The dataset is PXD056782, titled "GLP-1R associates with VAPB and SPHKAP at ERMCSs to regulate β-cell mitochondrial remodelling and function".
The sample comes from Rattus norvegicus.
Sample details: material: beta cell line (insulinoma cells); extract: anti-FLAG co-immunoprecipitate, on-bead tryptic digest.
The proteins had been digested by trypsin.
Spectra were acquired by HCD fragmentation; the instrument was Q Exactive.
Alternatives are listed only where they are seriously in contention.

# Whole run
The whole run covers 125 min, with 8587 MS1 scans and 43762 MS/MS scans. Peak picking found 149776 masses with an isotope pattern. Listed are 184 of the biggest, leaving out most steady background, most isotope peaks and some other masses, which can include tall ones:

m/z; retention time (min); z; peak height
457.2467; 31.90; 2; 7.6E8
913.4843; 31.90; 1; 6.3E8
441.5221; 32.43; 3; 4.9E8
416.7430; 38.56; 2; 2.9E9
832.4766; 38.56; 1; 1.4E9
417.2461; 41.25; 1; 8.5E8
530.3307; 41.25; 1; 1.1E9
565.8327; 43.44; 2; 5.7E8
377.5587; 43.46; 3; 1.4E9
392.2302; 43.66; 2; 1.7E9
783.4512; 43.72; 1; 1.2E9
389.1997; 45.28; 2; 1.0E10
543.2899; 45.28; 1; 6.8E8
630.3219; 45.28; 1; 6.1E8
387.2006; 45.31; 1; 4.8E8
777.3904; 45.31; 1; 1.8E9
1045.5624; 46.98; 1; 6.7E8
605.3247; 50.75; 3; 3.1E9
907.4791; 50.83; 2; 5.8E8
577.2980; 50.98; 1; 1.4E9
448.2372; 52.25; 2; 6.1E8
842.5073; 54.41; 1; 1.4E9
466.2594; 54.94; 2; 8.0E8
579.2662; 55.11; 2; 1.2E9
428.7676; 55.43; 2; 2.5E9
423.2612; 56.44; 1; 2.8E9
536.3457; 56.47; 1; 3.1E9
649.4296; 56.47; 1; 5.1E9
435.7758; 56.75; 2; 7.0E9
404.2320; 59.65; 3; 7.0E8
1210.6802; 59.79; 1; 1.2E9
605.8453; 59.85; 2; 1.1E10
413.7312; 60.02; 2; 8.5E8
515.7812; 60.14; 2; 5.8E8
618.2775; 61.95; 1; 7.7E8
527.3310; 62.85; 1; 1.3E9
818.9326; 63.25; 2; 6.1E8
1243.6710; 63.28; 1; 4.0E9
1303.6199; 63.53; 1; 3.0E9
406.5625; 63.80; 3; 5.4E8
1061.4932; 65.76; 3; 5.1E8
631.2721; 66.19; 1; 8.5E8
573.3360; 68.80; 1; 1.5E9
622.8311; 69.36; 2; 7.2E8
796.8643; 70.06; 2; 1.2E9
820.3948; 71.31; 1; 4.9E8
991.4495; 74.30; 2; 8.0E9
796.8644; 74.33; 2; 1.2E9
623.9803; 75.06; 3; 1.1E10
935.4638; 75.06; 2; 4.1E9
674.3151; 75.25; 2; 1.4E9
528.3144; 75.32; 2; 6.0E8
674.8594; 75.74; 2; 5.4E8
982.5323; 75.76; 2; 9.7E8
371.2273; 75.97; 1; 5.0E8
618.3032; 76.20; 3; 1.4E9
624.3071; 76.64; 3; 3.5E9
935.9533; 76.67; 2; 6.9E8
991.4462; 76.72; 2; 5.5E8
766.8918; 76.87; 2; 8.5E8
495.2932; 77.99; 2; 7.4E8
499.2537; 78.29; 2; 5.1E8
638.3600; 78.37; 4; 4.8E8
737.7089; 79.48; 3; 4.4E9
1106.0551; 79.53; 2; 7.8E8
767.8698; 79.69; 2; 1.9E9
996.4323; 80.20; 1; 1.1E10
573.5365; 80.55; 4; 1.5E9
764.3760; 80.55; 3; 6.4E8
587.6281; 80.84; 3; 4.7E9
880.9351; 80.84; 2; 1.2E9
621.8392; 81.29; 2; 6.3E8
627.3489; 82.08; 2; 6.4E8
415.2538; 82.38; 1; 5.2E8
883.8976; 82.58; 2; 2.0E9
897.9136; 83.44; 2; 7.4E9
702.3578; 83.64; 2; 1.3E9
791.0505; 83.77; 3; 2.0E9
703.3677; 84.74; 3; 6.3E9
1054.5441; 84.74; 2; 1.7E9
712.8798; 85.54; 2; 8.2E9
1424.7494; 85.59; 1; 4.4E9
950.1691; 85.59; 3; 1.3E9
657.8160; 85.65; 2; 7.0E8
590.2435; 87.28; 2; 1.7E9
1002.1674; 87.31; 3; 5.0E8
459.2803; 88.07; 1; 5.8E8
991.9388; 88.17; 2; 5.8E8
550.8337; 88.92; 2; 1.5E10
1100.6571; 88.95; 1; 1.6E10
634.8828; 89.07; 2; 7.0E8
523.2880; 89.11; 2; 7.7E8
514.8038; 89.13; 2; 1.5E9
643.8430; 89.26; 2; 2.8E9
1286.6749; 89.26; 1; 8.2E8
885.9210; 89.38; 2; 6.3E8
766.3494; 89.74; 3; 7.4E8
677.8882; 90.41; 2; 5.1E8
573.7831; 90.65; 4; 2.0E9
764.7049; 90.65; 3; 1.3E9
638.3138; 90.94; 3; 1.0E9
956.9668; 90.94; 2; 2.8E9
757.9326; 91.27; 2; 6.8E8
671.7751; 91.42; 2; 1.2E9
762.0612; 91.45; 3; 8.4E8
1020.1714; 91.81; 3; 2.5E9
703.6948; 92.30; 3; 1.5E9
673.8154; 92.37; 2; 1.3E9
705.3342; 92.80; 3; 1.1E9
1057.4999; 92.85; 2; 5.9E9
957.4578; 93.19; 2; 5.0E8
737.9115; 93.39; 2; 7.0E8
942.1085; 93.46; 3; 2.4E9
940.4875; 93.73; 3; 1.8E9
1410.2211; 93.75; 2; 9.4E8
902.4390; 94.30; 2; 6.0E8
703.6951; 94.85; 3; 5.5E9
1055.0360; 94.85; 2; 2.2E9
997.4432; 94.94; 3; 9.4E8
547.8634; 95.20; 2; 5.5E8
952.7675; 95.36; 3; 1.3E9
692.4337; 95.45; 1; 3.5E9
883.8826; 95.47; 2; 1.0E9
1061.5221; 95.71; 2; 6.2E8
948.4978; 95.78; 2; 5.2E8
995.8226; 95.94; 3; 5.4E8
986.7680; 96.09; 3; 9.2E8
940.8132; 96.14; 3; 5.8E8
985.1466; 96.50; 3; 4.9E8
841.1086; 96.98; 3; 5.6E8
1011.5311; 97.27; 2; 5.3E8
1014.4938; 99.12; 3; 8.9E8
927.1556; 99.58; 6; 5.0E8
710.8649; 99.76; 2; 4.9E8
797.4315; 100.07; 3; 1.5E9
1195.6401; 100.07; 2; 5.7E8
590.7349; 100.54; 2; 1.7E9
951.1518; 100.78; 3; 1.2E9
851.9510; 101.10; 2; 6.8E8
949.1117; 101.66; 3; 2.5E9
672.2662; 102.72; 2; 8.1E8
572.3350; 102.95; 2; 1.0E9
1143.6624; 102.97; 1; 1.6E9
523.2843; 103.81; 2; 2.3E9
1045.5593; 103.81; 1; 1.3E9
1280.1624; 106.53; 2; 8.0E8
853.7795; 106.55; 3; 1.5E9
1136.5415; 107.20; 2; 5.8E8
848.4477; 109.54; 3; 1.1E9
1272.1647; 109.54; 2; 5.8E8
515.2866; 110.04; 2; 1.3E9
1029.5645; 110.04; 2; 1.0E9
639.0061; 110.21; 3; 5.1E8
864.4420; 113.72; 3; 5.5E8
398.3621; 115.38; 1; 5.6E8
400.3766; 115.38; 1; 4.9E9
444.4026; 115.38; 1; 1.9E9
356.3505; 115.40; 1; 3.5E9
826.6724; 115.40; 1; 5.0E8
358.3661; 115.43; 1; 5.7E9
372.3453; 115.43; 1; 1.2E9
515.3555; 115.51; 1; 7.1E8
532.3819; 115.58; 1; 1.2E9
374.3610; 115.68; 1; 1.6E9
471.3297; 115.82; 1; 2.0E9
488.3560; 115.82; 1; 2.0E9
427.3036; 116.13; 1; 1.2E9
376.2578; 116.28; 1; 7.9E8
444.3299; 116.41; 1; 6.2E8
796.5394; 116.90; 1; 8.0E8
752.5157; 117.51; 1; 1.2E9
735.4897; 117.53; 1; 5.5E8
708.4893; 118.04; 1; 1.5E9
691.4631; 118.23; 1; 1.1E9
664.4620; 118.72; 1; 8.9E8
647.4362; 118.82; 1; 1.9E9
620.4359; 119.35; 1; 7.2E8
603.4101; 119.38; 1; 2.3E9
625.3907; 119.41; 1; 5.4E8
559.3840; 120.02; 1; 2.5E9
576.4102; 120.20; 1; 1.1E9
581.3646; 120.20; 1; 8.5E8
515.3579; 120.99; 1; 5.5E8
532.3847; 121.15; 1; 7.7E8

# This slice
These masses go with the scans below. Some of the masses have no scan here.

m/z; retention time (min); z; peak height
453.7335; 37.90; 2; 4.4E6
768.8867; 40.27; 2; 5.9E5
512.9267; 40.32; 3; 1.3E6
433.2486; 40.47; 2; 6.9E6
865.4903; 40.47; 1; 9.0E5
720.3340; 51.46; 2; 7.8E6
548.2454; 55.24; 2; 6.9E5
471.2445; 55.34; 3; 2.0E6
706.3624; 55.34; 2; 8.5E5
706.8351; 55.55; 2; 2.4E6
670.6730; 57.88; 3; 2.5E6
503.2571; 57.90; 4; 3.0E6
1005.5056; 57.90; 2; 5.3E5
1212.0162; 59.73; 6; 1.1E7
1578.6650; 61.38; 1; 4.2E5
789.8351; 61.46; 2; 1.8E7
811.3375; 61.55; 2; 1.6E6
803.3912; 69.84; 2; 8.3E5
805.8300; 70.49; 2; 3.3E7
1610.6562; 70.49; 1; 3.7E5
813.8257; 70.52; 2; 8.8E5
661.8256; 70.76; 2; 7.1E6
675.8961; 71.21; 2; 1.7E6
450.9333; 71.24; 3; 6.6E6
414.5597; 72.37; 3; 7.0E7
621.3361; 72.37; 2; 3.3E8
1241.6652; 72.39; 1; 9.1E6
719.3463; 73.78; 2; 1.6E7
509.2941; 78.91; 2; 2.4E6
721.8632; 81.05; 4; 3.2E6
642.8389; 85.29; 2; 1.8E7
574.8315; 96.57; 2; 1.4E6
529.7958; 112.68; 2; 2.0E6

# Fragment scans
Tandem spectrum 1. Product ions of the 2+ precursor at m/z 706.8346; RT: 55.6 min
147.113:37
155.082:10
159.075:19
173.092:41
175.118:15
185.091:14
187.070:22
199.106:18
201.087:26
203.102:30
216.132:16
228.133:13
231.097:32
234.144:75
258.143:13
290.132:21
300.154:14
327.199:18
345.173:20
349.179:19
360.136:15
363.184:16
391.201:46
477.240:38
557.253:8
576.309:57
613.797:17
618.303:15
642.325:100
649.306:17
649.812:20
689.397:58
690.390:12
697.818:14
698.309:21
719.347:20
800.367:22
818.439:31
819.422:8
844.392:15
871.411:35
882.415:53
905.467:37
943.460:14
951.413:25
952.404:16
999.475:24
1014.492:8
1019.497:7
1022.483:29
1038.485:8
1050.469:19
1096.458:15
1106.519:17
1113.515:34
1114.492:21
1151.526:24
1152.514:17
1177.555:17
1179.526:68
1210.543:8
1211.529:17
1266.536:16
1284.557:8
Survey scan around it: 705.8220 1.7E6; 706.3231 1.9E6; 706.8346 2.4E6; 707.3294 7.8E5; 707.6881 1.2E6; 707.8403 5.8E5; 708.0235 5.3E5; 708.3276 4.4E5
Interpreted peaks: none
Ranked matches: unassigned

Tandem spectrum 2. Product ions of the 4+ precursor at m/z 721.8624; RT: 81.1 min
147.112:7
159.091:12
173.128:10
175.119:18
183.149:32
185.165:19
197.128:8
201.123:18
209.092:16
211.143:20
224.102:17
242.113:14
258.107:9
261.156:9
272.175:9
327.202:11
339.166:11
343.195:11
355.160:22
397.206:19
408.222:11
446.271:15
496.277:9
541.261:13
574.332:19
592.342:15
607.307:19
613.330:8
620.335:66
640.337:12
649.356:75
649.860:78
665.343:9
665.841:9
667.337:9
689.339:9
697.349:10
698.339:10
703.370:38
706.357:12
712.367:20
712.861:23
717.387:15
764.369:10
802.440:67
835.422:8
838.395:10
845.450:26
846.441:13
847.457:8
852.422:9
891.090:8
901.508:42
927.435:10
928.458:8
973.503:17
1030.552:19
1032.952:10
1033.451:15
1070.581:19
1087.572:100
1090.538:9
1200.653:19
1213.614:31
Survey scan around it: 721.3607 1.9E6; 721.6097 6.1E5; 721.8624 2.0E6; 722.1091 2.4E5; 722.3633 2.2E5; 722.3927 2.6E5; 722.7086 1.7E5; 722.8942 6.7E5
Interpreted peaks: 147.112 is y1, 261.156 is y2, 408.222 is y3, 592.342 is y5, 928.458 is y24^3+, 712.367 is b6, 1032.952 is b18^2+, 764.369 is b20^3+, 185.165 is a2, 1033.451 is b18^2+ isotope
Ranked matches:
  VIAQYHAVMSDHHTSEEELLAIFNK isolated at M+2 50%
  another sequence or form 50%

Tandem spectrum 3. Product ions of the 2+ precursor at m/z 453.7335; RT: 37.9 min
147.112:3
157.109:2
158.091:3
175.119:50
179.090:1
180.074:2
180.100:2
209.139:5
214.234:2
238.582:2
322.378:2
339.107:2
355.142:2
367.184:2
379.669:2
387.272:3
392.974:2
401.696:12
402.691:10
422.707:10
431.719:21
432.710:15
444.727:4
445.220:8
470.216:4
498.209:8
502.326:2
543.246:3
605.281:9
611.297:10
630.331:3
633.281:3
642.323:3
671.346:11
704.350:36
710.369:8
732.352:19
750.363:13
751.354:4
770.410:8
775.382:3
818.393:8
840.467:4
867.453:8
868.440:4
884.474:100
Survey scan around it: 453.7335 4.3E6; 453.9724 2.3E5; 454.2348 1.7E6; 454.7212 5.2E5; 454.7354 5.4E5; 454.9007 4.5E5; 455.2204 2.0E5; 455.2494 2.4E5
Interpreted peaks: none
Ranked matches: not identified

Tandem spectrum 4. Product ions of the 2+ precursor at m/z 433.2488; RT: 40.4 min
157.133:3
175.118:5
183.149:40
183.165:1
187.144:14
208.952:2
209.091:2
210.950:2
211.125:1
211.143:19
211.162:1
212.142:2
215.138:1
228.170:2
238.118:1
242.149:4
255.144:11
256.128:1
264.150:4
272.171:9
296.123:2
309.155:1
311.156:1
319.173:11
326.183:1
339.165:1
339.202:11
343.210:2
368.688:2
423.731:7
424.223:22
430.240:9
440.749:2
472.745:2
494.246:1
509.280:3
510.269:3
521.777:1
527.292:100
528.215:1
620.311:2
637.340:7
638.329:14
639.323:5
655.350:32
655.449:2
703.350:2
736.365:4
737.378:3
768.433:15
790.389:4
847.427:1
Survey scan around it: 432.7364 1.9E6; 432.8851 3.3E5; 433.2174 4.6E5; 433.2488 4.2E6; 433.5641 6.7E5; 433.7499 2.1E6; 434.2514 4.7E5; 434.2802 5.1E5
Interpreted peaks: 175.118 is y1, 272.171 is y2, 343.210 is y3, 430.240 is y4, 527.292 is y5, 264.150 is y5^2+, 655.350 is y6, 768.433 is y7, 211.143 is b2, 339.202 is b3, 255.144 is y2-NH3, 326.183 is y3-NH3, 509.280 is y5-H2O, 510.269 is y5-NH3, 637.340 is y6-H2O, 638.329 is y6-NH3, 319.173 is y6-H2O^2+, 183.149 is a2, 238.118 is int(PSA-H2O), 242.149 is int(LQ), 256.128 is int(PSA)
Ranked matches:
  PLQPSAPR 99%

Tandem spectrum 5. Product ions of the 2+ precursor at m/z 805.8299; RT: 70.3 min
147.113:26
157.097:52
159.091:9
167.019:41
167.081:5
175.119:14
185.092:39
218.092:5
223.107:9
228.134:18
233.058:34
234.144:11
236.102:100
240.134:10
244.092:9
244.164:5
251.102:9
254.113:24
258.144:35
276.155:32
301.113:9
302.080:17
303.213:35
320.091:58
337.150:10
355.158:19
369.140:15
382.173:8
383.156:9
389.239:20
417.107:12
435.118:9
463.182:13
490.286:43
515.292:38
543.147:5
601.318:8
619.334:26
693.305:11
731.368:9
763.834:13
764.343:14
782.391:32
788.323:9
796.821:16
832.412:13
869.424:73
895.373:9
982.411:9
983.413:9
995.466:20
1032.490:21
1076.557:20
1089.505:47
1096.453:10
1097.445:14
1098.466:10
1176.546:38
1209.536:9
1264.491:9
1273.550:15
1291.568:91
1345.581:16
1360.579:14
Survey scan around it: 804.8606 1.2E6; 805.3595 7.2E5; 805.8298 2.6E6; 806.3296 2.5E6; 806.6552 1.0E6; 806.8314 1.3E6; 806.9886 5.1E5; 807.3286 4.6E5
Interpreted peaks: 147.113 is y1, 276.155 is y2, 389.239 is y3, 490.286 is y4, 619.334 is y5, 782.391 is y6, 869.424 is y7, 1032.490 is y8, 1089.505 is y9, 1176.546 is y10, 1291.568 is y11, 185.092 is b2, 320.091 is b3, 435.118 is b4, 258.144 is y2-H2O, 601.318 is y5-H2O, 1273.550 is y11-H2O, 167.081 is b2-H2O, 302.080 is b3-H2O, 417.107 is b4-H2O, 157.097 is a2, 796.821 is precursor-H2O^2+, 223.107 is int(YS-CO), 233.058 is int(PC(+31.99)), 251.102 is int(YS)
Ranked matches:
  SPC(+31.99)DSGYSYETIEK 90%

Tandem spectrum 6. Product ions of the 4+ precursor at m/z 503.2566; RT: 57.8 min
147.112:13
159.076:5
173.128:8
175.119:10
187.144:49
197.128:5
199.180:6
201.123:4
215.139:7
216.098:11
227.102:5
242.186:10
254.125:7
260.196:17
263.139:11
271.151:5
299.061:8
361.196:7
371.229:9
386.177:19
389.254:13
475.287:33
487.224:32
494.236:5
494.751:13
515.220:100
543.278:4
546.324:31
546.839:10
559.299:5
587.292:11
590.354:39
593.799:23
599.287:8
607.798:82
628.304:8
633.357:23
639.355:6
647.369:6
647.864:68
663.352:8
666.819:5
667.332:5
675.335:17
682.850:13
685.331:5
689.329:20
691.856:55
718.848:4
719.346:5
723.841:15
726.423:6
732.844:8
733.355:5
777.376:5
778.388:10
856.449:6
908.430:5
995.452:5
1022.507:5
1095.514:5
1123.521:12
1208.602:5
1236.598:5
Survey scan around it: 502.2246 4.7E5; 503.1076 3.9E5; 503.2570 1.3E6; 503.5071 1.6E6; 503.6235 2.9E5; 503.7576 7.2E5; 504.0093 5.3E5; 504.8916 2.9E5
Interpreted peaks: 147.112 is y1, 260.196 is y2, 475.287 is y4, 546.324 is y5, 633.357 is y6, 1022.507 is y9, 663.352 is y11^2+, 691.856 is y12^2+, 271.151 is b2, 386.177 is b3, 515.220 is b4, 628.304 is b5, 685.331 is b6, 494.751 is b8^2+, 543.278 is b9^2+, 607.798 is b10^2+, 689.329 is b11^2+, 732.844 is b12^2+, 242.186 is y2-H2O, 371.229 is y3-NH3, 908.430 is y8-NH3, 682.850 is y12-H2O^2+, 254.125 is b2-NH3, 599.287 is b10-NH3^2+, 723.841 is b12-H2O^2+, 487.224 is a4, 159.076 is int(SA), 216.098 is int(SQ), 227.102 is int(PE), 361.196 is int(GFR)
Ranked matches:
  NRDELGFRPEYSASQLK 99%

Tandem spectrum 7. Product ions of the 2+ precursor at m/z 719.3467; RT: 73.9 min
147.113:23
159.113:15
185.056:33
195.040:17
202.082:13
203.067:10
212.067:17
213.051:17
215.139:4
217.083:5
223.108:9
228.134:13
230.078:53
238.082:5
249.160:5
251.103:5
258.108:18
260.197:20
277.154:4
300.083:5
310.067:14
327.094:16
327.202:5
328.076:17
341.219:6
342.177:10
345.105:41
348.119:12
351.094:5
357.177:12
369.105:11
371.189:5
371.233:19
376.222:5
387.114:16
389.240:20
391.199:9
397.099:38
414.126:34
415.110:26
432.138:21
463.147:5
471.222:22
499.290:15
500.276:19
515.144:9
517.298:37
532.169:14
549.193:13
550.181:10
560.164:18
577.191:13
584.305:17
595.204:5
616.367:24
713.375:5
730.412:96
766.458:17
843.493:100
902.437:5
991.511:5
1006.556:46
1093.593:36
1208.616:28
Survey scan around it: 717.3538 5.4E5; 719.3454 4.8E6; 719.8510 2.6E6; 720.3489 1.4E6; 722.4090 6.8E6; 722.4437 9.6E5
Interpreted peaks: 147.113 is y1, 260.197 is y2, 389.240 is y3, 517.298 is y4, 616.367 is y5, 730.412 is y6, 843.493 is y7, 1006.556 is y8, 1093.593 is y9, 1208.616 is y10, 230.078 is b2, 345.105 is b3, 432.138 is b4, 595.204 is b5, 371.233 is y3-H2O, 499.290 is y4-H2O, 500.276 is y4-NH3, 212.067 is b2-H2O, 213.051 is b2-NH3, 327.094 is b3-H2O, 328.076 is b3-NH3, 414.126 is b4-H2O, 415.110 is b4-NH3, 577.191 is b5-H2O, 202.082 is a2, 185.056 is int(DS-H2O), 203.067 is int(DS), 223.108 is int(SY-CO), 228.134 is int(IN), 249.160 is int(YI-CO), 251.103 is int(SY), 258.108 is int(QE), 277.154 is int(YI), 327.202 is int(INV), 342.177 is int(NVQ), 357.177 is int(VQE), 391.199 is int(YIN), 471.222 is int(NVQE)
Ranked matches:
  DNDSYINVQEIK 99%

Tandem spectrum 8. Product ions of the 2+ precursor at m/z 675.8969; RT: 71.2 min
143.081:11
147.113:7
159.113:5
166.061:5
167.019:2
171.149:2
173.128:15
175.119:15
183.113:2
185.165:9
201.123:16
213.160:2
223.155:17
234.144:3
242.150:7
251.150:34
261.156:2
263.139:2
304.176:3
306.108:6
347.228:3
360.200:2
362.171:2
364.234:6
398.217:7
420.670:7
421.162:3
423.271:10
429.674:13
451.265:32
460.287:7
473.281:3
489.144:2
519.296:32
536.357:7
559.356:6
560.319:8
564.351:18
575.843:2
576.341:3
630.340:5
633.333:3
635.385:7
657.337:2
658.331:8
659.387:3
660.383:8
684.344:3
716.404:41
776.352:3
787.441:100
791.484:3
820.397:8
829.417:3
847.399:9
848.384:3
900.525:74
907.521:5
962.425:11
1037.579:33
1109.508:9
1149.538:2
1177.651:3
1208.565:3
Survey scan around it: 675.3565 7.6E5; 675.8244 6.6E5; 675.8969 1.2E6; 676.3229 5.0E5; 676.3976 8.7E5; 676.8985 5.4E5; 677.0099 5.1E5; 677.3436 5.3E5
Interpreted peaks: 175.119 is y1, 360.200 is y3, 473.281 is y4, 560.319 is y5, 659.387 is y6, 716.404 is y7, 787.441 is y8, 900.525 is y9, 1037.579 is y10, 519.296 is y10^2+, 575.843 is y11^2+, 201.123 is b2, 451.265 is b4, 564.351 is b5, 635.385 is b6, 791.484 is b8, 183.113 is b2-H2O, 173.128 is a2, 423.271 is a4, 536.357 is a5, 223.155 is int(IH-CO), 242.150 is int(LAG), 251.150 is int(IH), 364.234 is int(LIH)
Ranked matches:
  SLIHLAGVSLGQR 99%

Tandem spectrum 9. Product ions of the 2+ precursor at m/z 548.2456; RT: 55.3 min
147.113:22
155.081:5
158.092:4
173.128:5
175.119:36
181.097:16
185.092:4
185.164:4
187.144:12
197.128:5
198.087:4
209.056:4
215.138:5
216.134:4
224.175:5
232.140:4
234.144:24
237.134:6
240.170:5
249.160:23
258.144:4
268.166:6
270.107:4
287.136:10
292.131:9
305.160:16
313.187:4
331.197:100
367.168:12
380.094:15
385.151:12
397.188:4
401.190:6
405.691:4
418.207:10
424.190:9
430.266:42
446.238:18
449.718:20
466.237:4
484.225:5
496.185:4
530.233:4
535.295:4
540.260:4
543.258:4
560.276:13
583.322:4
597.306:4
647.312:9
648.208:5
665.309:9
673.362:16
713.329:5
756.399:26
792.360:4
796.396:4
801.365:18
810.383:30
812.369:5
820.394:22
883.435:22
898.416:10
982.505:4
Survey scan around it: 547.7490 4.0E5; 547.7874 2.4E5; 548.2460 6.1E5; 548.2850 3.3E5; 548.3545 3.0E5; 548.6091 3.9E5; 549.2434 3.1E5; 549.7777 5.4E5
Interpreted peaks: none
Ranked matches: not identified

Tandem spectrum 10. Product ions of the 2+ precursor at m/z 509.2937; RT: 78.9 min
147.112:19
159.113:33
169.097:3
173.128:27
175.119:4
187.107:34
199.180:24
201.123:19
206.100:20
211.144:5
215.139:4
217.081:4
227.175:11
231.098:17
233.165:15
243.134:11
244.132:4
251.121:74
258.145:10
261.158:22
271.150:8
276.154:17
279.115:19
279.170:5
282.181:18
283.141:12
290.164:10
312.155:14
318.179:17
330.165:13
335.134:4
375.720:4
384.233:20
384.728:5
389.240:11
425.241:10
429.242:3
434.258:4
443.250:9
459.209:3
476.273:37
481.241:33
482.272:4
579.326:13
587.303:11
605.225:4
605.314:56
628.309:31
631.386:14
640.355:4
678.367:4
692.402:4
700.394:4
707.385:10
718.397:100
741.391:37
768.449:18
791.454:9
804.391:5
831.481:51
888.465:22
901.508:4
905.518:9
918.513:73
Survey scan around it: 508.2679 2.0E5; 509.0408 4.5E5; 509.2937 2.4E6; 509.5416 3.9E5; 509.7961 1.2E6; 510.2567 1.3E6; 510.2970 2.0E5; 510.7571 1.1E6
Interpreted peaks: 147.112 is y1, 276.154 is y2, 389.240 is y3, 476.273 is y4, 605.314 is y5, 718.397 is y6, 831.481 is y7, 918.513 is y8, 187.107 is b2, 258.145 is y2-H2O, 587.303 is y5-H2O, 169.097 is b2-H2O, 282.181 is b3-H2O, 159.113 is a2, 173.128 is int(SI-CO), 199.180 is int(IL-CO), 201.123 is int(SI), 215.139 is int(LE-CO), 217.081 is int(ES), 227.175 is int(IL), 243.134 is int(LE), 312.155 is int(LES-H2O), 330.165 is int(LES), 443.250 is int(SILE), 459.209 is int(ESLE)
Ranked matches:
  VSILESLEK 99%
Looks chimeric with: MFIFYGNK, 2+, precursor 510.26. Ions: 279.115 is b2, 318.179 is y3, 481.241 is y4, 628.309 is y5, 741.391 is y6, 888.465 is y7

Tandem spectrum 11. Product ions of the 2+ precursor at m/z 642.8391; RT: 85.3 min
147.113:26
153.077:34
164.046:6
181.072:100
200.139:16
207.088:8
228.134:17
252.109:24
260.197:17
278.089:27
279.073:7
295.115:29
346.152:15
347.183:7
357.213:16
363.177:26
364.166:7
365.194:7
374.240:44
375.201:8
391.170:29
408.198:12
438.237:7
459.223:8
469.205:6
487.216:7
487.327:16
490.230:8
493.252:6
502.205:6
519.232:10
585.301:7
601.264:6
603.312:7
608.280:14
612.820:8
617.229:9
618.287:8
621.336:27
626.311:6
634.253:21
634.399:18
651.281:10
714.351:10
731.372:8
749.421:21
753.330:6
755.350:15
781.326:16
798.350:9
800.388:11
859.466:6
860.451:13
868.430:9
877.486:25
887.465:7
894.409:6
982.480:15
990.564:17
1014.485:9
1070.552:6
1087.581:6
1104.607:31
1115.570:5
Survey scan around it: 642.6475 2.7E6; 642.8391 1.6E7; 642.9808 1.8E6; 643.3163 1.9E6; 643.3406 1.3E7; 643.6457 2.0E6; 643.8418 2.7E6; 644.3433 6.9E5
Interpreted peaks: 147.113 is y1, 260.197 is y2, 374.240 is y3, 487.327 is y4, 634.399 is y5, 749.421 is y6, 877.486 is y7, 990.564 is y8, 1104.607 is y9, 181.072 is b1, 295.115 is b2, 408.198 is b3, 651.281 is b5, 798.350 is b6, 357.213 is y3-NH3, 859.466 is y7-H2O, 860.451 is y7-NH3, 1087.581 is y9-NH3, 278.089 is b2-NH3, 391.170 is b3-NH3, 519.232 is b4-NH3, 634.253 is b5-NH3, 781.326 is b6-NH3, 894.409 is b7-NH3, 153.077 is a1, 200.139 is int(NL-CO), 228.134 is int(NL), 375.201 is int(FIN), 490.230 is int(DFIN)
Ranked matches:
  (+43.01)-HNLQDFINIK 90%

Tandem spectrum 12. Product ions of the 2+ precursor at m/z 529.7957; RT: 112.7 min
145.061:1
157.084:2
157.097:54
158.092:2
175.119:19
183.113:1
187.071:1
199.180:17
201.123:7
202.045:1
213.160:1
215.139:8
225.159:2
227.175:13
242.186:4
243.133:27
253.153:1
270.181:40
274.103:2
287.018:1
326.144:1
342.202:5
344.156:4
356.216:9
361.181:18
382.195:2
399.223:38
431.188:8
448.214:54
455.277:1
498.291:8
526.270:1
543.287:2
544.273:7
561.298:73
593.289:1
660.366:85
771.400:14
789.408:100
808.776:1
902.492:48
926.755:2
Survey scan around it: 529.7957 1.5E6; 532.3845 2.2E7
Interpreted peaks: 175.119 is y1, 361.181 is y3, 448.214 is y4, 561.298 is y5, 660.366 is y6, 789.408 is y7, 902.492 is y8, 157.097 is b1, 270.181 is b2, 399.223 is b3, 498.291 is b4, 158.092 is y1-NH3, 344.156 is y3-NH3, 431.188 is y4-NH3, 543.287 is y5-H2O, 544.273 is y5-NH3, 771.400 is y7-H2O, 242.186 is a2, 145.061 is int(SG), 183.113 is int(LS-H2O), 187.071 is int(GE), 201.123 is int(LS), 213.160 is int(VL), 215.139 is int(LE-CO), 243.133 is int(LE), 274.103 is int(SGE), 342.202 is int(LEV)
Ranked matches:
  (+43.01)-LLEVLSGER 85%
  another sequence or form 15%

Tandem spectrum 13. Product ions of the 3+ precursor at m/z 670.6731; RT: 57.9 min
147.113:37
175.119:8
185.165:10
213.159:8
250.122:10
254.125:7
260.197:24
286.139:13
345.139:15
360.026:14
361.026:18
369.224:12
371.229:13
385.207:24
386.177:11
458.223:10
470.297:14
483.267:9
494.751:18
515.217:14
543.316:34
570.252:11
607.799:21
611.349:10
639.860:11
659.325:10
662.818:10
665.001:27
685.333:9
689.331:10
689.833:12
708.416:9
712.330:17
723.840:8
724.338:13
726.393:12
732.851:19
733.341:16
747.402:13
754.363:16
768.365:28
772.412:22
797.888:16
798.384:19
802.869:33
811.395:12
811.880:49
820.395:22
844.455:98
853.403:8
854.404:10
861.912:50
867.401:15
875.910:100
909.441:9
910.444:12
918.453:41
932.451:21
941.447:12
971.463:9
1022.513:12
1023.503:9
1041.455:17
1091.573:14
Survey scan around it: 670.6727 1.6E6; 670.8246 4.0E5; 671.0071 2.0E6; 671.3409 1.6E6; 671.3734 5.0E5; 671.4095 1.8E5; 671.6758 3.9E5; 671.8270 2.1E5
Same neutral mass as scan 6, in a different charge state and at about the same time. Shared peaks include that scan's b4, b8^2+, b10^2+, b11^2+, b12^2+, y1, y2 and y9.
Interpreted peaks: 147.113 is y1, 260.197 is y2, 1022.513 is y9, 386.177 is b3, 515.217 is b4, 494.751 is b8^2+, 607.799 is b10^2+, 689.331 is b11^2+, 732.851 is b12^2+, 768.365 is b13^2+, 811.880 is b14^2+, 875.910 is b15^2+, 932.451 is b16^2+, 371.229 is y3-NH3, 861.912 is y15-NH3^2+, 254.125 is b2-NH3, 971.463 is b8-NH3, 723.840 is b12-H2O^2+, 724.338 is b12-NH3^2+, 802.869 is b14-H2O^2+, 867.401 is b15-NH3^2+, 665.001 is precursor-NH3^3+, 689.833 is b11^2+ isotope
Ranked matches:
  NRDELGFRPEYSASQLK 99%

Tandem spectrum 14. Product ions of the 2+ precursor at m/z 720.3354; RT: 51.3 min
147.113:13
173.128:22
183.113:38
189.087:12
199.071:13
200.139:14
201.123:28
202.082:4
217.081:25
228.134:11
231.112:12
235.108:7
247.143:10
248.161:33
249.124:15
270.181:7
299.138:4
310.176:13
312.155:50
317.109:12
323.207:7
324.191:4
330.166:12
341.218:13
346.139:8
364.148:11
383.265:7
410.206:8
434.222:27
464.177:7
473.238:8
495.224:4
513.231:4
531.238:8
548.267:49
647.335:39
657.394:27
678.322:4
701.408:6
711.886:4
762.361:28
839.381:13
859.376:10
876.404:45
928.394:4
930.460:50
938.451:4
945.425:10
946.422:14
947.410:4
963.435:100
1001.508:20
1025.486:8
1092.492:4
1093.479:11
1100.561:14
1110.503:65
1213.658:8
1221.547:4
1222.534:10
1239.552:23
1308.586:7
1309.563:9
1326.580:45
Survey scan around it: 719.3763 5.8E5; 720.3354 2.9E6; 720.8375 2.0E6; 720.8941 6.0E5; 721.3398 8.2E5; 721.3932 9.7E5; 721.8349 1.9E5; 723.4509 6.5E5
Interpreted peaks: 147.113 is y1, 248.161 is y2, 434.222 is y4, 548.267 is y5, 647.335 is y6, 762.361 is y7, 876.404 is y8, 963.435 is y9, 1110.503 is y10, 1239.552 is y11, 1326.580 is y12, 201.123 is b2, 330.166 is b3, 531.238 is y5-NH3, 859.376 is y8-NH3, 945.425 is y9-H2O, 1092.492 is y10-H2O, 1093.479 is y10-NH3, 1221.547 is y11-H2O, 1309.563 is y12-NH3, 183.113 is b2-H2O, 312.155 is b3-H2O, 173.128 is a2, 189.087 is int(SE-CO), 199.071 is int(SE-H2O), 202.082 is int(SN), 217.081 is int(SE), 235.108 is int(FS), 317.109 is int(SND), 346.139 is int(SEF-H2O), 364.148 is int(SEF), 464.177 is int(FSND)
Ranked matches:
  ISEFSNDVNGETK 99%

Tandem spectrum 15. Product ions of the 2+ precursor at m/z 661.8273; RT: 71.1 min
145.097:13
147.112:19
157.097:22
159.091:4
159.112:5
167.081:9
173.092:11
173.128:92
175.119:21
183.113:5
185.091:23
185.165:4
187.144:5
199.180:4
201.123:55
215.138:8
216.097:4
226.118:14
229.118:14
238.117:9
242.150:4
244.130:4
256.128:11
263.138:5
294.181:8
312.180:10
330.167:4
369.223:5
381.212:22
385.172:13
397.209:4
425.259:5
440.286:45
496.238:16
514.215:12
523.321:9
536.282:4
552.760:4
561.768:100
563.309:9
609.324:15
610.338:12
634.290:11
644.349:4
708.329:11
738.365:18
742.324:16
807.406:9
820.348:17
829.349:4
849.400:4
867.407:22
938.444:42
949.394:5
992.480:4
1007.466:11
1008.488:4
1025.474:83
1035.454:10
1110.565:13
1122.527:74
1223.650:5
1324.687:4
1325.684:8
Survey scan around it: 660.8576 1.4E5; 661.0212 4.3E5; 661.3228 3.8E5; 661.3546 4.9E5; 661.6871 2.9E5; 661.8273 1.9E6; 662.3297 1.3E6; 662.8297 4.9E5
Interpreted peaks: 147.112 is y1, 294.181 is y2, 381.212 is y3, 496.238 is y4, 609.324 is y5, 738.365 is y6, 867.407 is y7, 938.444 is y8, 1025.474 is y9, 1122.527 is y10, 561.768 is y10^2+, 201.123 is b2, 849.400 is y7-H2O, 1007.466 is y9-H2O, 552.760 is y10-H2O^2+, 183.113 is b2-H2O, 173.128 is a2, 157.097 is int(PS-CO), 167.081 is int(PS-H2O), 185.091 is int(PS), 229.118 is int(LD), 238.117 is int(PSA-H2O), 256.128 is int(PSA), 385.172 is int(PSAE), 514.215 is int(PSAEE)
Ranked matches:
  TVPSAEELDSFK 99%

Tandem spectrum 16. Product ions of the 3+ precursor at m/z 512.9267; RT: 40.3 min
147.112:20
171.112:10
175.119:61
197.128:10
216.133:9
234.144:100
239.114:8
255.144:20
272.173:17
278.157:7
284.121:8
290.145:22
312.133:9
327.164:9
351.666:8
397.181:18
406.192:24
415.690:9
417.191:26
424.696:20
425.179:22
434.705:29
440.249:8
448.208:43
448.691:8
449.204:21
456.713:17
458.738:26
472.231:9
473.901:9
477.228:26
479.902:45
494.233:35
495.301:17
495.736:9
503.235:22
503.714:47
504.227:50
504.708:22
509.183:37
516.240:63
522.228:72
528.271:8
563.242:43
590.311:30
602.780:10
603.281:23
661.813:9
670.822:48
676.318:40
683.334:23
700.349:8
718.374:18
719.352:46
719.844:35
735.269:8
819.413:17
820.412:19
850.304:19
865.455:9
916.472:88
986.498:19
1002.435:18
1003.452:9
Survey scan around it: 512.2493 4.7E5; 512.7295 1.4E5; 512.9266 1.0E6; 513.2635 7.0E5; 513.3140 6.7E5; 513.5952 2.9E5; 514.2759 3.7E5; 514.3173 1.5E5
Interpreted peaks: 147.112 is y1, 234.144 is y2, 406.192 is y4, 477.228 is y5, 590.311 is y6, 718.374 is y7, 916.472 is y9, 458.738 is y9^2+, 670.822 is y13^2+, 719.352 is y14^2+, 479.902 is y14^3+, 197.128 is b2, 216.133 is y2-H2O, 661.813 is y13-H2O^2+, 603.281 is b6-H2O, 284.121 is int(PGE), 327.164 is int(PTQ), 425.179 is int(GETH), 440.249 is int(PTQL), 522.228 is int(PGETH)
Ranked matches:
  VPGETHPTQLAGDSK 99%

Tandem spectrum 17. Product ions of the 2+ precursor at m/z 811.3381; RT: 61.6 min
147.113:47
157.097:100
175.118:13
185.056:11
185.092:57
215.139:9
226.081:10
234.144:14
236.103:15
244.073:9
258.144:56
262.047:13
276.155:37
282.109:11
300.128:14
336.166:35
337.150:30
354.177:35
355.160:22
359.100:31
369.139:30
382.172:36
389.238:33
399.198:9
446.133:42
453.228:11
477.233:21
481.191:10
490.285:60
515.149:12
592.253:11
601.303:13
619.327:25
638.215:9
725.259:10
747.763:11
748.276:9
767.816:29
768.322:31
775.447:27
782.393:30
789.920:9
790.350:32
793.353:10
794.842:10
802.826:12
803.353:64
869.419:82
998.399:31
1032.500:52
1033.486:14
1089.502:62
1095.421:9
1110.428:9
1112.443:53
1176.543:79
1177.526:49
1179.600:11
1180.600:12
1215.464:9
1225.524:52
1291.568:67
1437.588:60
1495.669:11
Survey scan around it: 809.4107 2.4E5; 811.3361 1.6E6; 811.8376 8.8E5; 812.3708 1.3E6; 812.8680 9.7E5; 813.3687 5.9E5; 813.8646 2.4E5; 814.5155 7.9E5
Interpreted peaks: none
Ranked matches: no peptide assigned

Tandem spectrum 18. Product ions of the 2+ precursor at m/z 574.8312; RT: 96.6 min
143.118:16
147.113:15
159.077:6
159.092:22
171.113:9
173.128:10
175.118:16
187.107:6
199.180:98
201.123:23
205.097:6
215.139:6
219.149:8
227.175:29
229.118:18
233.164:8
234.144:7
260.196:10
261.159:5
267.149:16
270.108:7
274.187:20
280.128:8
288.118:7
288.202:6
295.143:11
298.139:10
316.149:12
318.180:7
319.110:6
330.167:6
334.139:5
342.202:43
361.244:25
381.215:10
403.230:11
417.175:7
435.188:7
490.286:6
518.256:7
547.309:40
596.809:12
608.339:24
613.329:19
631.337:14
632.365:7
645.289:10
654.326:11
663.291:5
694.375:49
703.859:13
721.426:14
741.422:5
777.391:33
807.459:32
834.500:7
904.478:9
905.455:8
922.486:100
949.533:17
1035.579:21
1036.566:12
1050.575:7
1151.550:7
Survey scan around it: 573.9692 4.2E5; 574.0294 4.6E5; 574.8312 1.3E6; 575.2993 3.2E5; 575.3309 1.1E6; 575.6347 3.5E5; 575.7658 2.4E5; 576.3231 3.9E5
Interpreted peaks: 147.113 is y1, 260.196 is y2, 361.244 is y3, 490.286 is y4, 547.309 is y5, 694.375 is y6, 807.459 is y7, 922.486 is y8, 1035.579 is y9, 227.175 is b2, 342.202 is b3, 904.478 is y8-H2O, 905.455 is y8-NH3, 199.180 is a2, 201.123 is int(LD-CO), 205.097 is int(FG), 215.139 is int(TL), 229.118 is int(LD), 233.164 is int(LF-CO), 261.159 is int(LF), 270.108 is int(GET-H2O), 288.118 is int(GET), 318.180 is int(LFG), 334.139 is int(FGE), 435.188 is int(FGET)
Ranked matches:
  LLDLFGETLK 99%

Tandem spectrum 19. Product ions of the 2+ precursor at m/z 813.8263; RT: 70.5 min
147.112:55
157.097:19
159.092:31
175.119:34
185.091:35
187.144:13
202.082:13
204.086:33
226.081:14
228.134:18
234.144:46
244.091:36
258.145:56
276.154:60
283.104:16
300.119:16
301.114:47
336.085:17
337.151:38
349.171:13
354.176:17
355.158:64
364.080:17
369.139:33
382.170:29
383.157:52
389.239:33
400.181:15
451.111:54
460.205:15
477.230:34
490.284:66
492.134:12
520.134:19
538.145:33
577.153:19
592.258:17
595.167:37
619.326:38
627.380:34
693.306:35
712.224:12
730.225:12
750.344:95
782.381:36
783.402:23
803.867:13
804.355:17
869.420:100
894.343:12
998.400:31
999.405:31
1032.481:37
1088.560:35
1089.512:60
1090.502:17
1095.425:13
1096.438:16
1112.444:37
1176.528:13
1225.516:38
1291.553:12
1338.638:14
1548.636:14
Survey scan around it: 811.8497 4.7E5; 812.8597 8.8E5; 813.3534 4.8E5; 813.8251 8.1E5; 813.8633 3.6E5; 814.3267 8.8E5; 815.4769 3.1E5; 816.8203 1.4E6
Compared with scan 5, the neutral mass is about 15.99 Da heavier. Recurring here: that scan's y4, y5, y6, y7, y8, y9, y10 and y11. Shifted by that mass: that scan's b3 to 336.085, b4 to 451.111.
Interpreted peaks: 147.112 is y1, 276.154 is y2, 389.239 is y3, 490.284 is y4, 619.326 is y5, 782.381 is y6, 869.420 is y7, 1032.481 is y8, 1089.512 is y9, 1176.528 is y10, 1291.553 is y11, 185.091 is b2, 336.085 is b3, 451.111 is b4, 538.145 is b5, 595.167 is b6, 258.145 is y2-H2O, 520.134 is b5-H2O, 577.153 is b6-H2O, 157.097 is a2, 364.080 is int(PC(+47.98)D)
Ranked matches:
  SPC(+47.98)DSGYSYETIEK 90%

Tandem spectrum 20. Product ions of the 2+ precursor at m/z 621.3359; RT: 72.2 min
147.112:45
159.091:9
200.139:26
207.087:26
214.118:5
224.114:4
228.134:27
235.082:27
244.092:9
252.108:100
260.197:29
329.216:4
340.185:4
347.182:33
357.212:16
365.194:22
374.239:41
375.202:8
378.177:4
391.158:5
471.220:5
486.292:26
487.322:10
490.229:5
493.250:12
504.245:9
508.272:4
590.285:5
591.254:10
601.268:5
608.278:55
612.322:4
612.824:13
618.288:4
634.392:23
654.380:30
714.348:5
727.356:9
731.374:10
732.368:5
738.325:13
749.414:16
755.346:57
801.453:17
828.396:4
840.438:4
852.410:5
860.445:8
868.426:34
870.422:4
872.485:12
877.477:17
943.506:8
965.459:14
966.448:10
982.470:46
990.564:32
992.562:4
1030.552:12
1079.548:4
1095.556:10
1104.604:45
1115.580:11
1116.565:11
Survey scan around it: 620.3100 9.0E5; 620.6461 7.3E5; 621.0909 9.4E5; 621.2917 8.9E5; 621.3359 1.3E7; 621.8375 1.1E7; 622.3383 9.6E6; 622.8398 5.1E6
Compared with scan 11, this peptide measures about 43.01 Da lighter. Recurring here: scan 11's y2, y3, y4, y5, y6, y7, y8 and y9. Shifted by that mass: that scan's b2 to 252.108, b3 to 365.194, b5 to 608.278, b6 to 755.346.
Interpreted peaks: 147.112 is y1, 260.197 is y2, 374.239 is y3, 487.322 is y4, 634.392 is y5, 749.414 is y6, 877.477 is y7, 990.564 is y8, 1104.604 is y9, 252.108 is b2, 365.194 is b3, 493.250 is b4, 608.278 is b5, 755.346 is b6, 378.177 is b6^2+, 868.426 is b7, 982.470 is b8, 1095.556 is b9, 357.212 is y3-NH3, 860.445 is y7-NH3, 235.082 is b2-NH3, 347.182 is b3-H2O, 591.254 is b5-NH3, 738.325 is b6-NH3, 224.114 is a2, 727.356 is a6, 840.438 is a7, 612.824 is precursor-NH3^2+, 200.139 is int(NL-CO), 228.134 is int(NL), 244.092 is int(QD), 375.202 is int(FIN), 391.158 is int(QDF), 471.220 is int(NLQD), 490.229 is int(DFIN), 504.245 is int(LQDF)
Ranked matches:
  HNLQDFINIK 99%

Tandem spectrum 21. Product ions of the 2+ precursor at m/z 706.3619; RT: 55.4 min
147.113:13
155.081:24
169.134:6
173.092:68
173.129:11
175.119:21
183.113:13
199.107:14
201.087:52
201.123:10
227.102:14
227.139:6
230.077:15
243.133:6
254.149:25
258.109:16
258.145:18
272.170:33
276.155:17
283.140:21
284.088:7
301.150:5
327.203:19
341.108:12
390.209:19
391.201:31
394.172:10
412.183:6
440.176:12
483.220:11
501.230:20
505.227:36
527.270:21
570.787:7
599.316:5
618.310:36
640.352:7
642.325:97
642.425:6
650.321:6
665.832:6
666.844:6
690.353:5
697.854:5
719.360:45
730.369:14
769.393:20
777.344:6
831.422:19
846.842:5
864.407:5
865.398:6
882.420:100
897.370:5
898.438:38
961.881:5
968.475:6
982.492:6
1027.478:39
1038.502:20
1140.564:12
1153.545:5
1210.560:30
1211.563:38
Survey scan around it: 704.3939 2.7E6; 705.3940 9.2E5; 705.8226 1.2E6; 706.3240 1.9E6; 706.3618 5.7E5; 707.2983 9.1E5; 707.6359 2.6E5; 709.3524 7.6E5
Interpreted peaks: 175.119 is y1, 390.209 is y3, 527.270 is y4, 640.352 is y5, 769.393 is y6, 898.438 is y7, 1027.478 is y8, 1140.564 is y9, 570.787 is y9^2+, 201.123 is b2, 183.113 is b2-H2O, 254.149 is b3-H2O, 173.129 is a2, 697.854 is precursor-NH3^2+
Ranked matches:
  LSALEEELHSQR 99%

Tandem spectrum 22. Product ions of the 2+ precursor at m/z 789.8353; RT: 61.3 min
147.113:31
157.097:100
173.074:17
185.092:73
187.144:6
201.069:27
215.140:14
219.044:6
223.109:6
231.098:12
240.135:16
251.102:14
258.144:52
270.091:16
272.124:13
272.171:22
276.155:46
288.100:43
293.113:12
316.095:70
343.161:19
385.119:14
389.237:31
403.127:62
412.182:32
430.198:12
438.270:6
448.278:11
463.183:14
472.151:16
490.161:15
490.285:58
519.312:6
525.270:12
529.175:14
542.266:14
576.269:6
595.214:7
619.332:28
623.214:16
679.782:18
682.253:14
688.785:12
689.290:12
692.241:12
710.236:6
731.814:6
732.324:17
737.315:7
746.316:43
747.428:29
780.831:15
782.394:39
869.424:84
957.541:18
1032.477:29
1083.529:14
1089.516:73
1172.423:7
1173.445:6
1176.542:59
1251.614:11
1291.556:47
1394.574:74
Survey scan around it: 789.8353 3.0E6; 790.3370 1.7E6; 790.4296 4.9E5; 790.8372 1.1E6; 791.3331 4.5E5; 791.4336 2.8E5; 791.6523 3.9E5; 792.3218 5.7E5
Relative to scan 5, the neutral mass is about 31.99 Da lighter. Shared peaks include that scan's y4, y5, y6, y7, y8, y9, y10 and y11. Moved by the same mass: that scan's b3 to 288.100, b4 to 403.127.
Interpreted peaks: 147.113 is y1, 276.155 is y2, 389.237 is y3, 490.285 is y4, 619.332 is y5, 782.394 is y6, 869.424 is y7, 1032.477 is y8, 1089.516 is y9, 1176.542 is y10, 1291.556 is y11, 1394.574 is y12, 746.316 is y13^2+, 185.092 is b2, 288.100 is b3, 403.127 is b4, 490.161 is b5, 710.236 is b7, 258.144 is y2-H2O, 688.785 is y12-H2O^2+, 737.315 is y13-H2O^2+, 270.091 is b3-H2O, 385.119 is b4-H2O, 472.151 is b5-H2O, 529.175 is b6-H2O, 692.241 is b7-H2O, 1172.423 is b11-H2O, 157.097 is a2, 682.253 is a7, 780.831 is precursor-H2O^2+, 173.074 is int(PC-CO), 187.144 is int(TI-CO), 201.069 is int(PC), 215.140 is int(TI), 219.044 is int(CD), 223.109 is int(YS-CO), 231.098 is int(ET), 251.102 is int(YS), 293.113 is int(YE), 316.095 is int(PCD), 623.214 is int(PCDSGY), 689.290 is y12-H2O^2+ isotope
Ranked matches:
  SPCDSGYSYETIEK 99%

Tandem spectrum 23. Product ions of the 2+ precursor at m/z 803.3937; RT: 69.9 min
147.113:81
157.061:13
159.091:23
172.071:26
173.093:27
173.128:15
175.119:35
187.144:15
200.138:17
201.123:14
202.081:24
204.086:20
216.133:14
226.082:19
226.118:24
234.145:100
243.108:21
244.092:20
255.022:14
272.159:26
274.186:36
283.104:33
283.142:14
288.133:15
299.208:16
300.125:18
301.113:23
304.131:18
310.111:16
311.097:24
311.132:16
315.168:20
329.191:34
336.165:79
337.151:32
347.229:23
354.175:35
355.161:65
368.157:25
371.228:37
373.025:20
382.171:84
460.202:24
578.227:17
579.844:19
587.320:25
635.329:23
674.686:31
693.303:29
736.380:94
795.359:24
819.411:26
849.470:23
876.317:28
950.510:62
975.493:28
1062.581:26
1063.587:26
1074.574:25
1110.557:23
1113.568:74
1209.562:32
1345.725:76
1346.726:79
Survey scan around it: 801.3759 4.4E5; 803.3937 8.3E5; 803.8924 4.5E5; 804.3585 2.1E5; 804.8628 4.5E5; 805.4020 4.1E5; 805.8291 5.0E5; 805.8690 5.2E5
Interpreted peaks: 147.113 is y1, 234.145 is y2, 347.229 is y3, 635.329 is y6, 736.380 is y7, 849.470 is y8, 950.510 is y9, 1113.568 is y10, 172.071 is b2, 216.133 is y2-H2O, 315.168 is int(SNI)
Ranked matches:
  GNSSFYTLTSSNISK 99%

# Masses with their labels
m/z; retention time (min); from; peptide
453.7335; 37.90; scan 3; unlabelled
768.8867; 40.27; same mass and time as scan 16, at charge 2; VPGETHPTQLAGDSK
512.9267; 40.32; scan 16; VPGETHPTQLAGDSK
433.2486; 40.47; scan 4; PLQPSAPR
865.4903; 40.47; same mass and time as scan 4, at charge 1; PLQPSAPR
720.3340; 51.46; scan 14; ISEFSNDVNGETK
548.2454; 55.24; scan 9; unlabelled
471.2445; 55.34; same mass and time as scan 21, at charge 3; LSALEEELHSQR
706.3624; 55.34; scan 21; LSALEEELHSQR
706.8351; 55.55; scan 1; unlabelled
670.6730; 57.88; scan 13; NRDELGFRPEYSASQLK
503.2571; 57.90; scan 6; NRDELGFRPEYSASQLK
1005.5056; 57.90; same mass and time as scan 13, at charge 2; NRDELGFRPEYSASQLK
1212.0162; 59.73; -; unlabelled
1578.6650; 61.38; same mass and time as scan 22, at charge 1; SPCDSGYSYETIEK
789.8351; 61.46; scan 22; SPCDSGYSYETIEK
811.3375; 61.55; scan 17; unlabelled
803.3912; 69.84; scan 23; GNSSFYTLTSSNISK
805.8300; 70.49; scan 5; SPC(+31.99)DSGYSYETIEK
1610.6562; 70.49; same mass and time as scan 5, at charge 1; SPC(+31.99)DSGYSYETIEK
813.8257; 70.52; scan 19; SPC(+47.98)DSGYSYETIEK
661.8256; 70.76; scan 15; TVPSAEELDSFK
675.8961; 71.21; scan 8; SLIHLAGVSLGQR
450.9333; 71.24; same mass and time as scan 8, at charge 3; SLIHLAGVSLGQR
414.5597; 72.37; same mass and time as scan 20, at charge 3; HNLQDFINIK
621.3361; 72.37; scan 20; HNLQDFINIK
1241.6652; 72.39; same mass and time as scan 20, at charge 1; HNLQDFINIK
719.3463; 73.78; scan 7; DNDSYINVQEIK
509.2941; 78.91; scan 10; VSILESLEK
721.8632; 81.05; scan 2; VIAQYHAVMSDHHTSEEELLAIFNK isolated at M+2 (uncertain)
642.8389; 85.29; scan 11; (+43.01)-HNLQDFINIK
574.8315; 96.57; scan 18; LLDLFGETLK
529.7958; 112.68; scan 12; (+43.01)-LLEVLSGER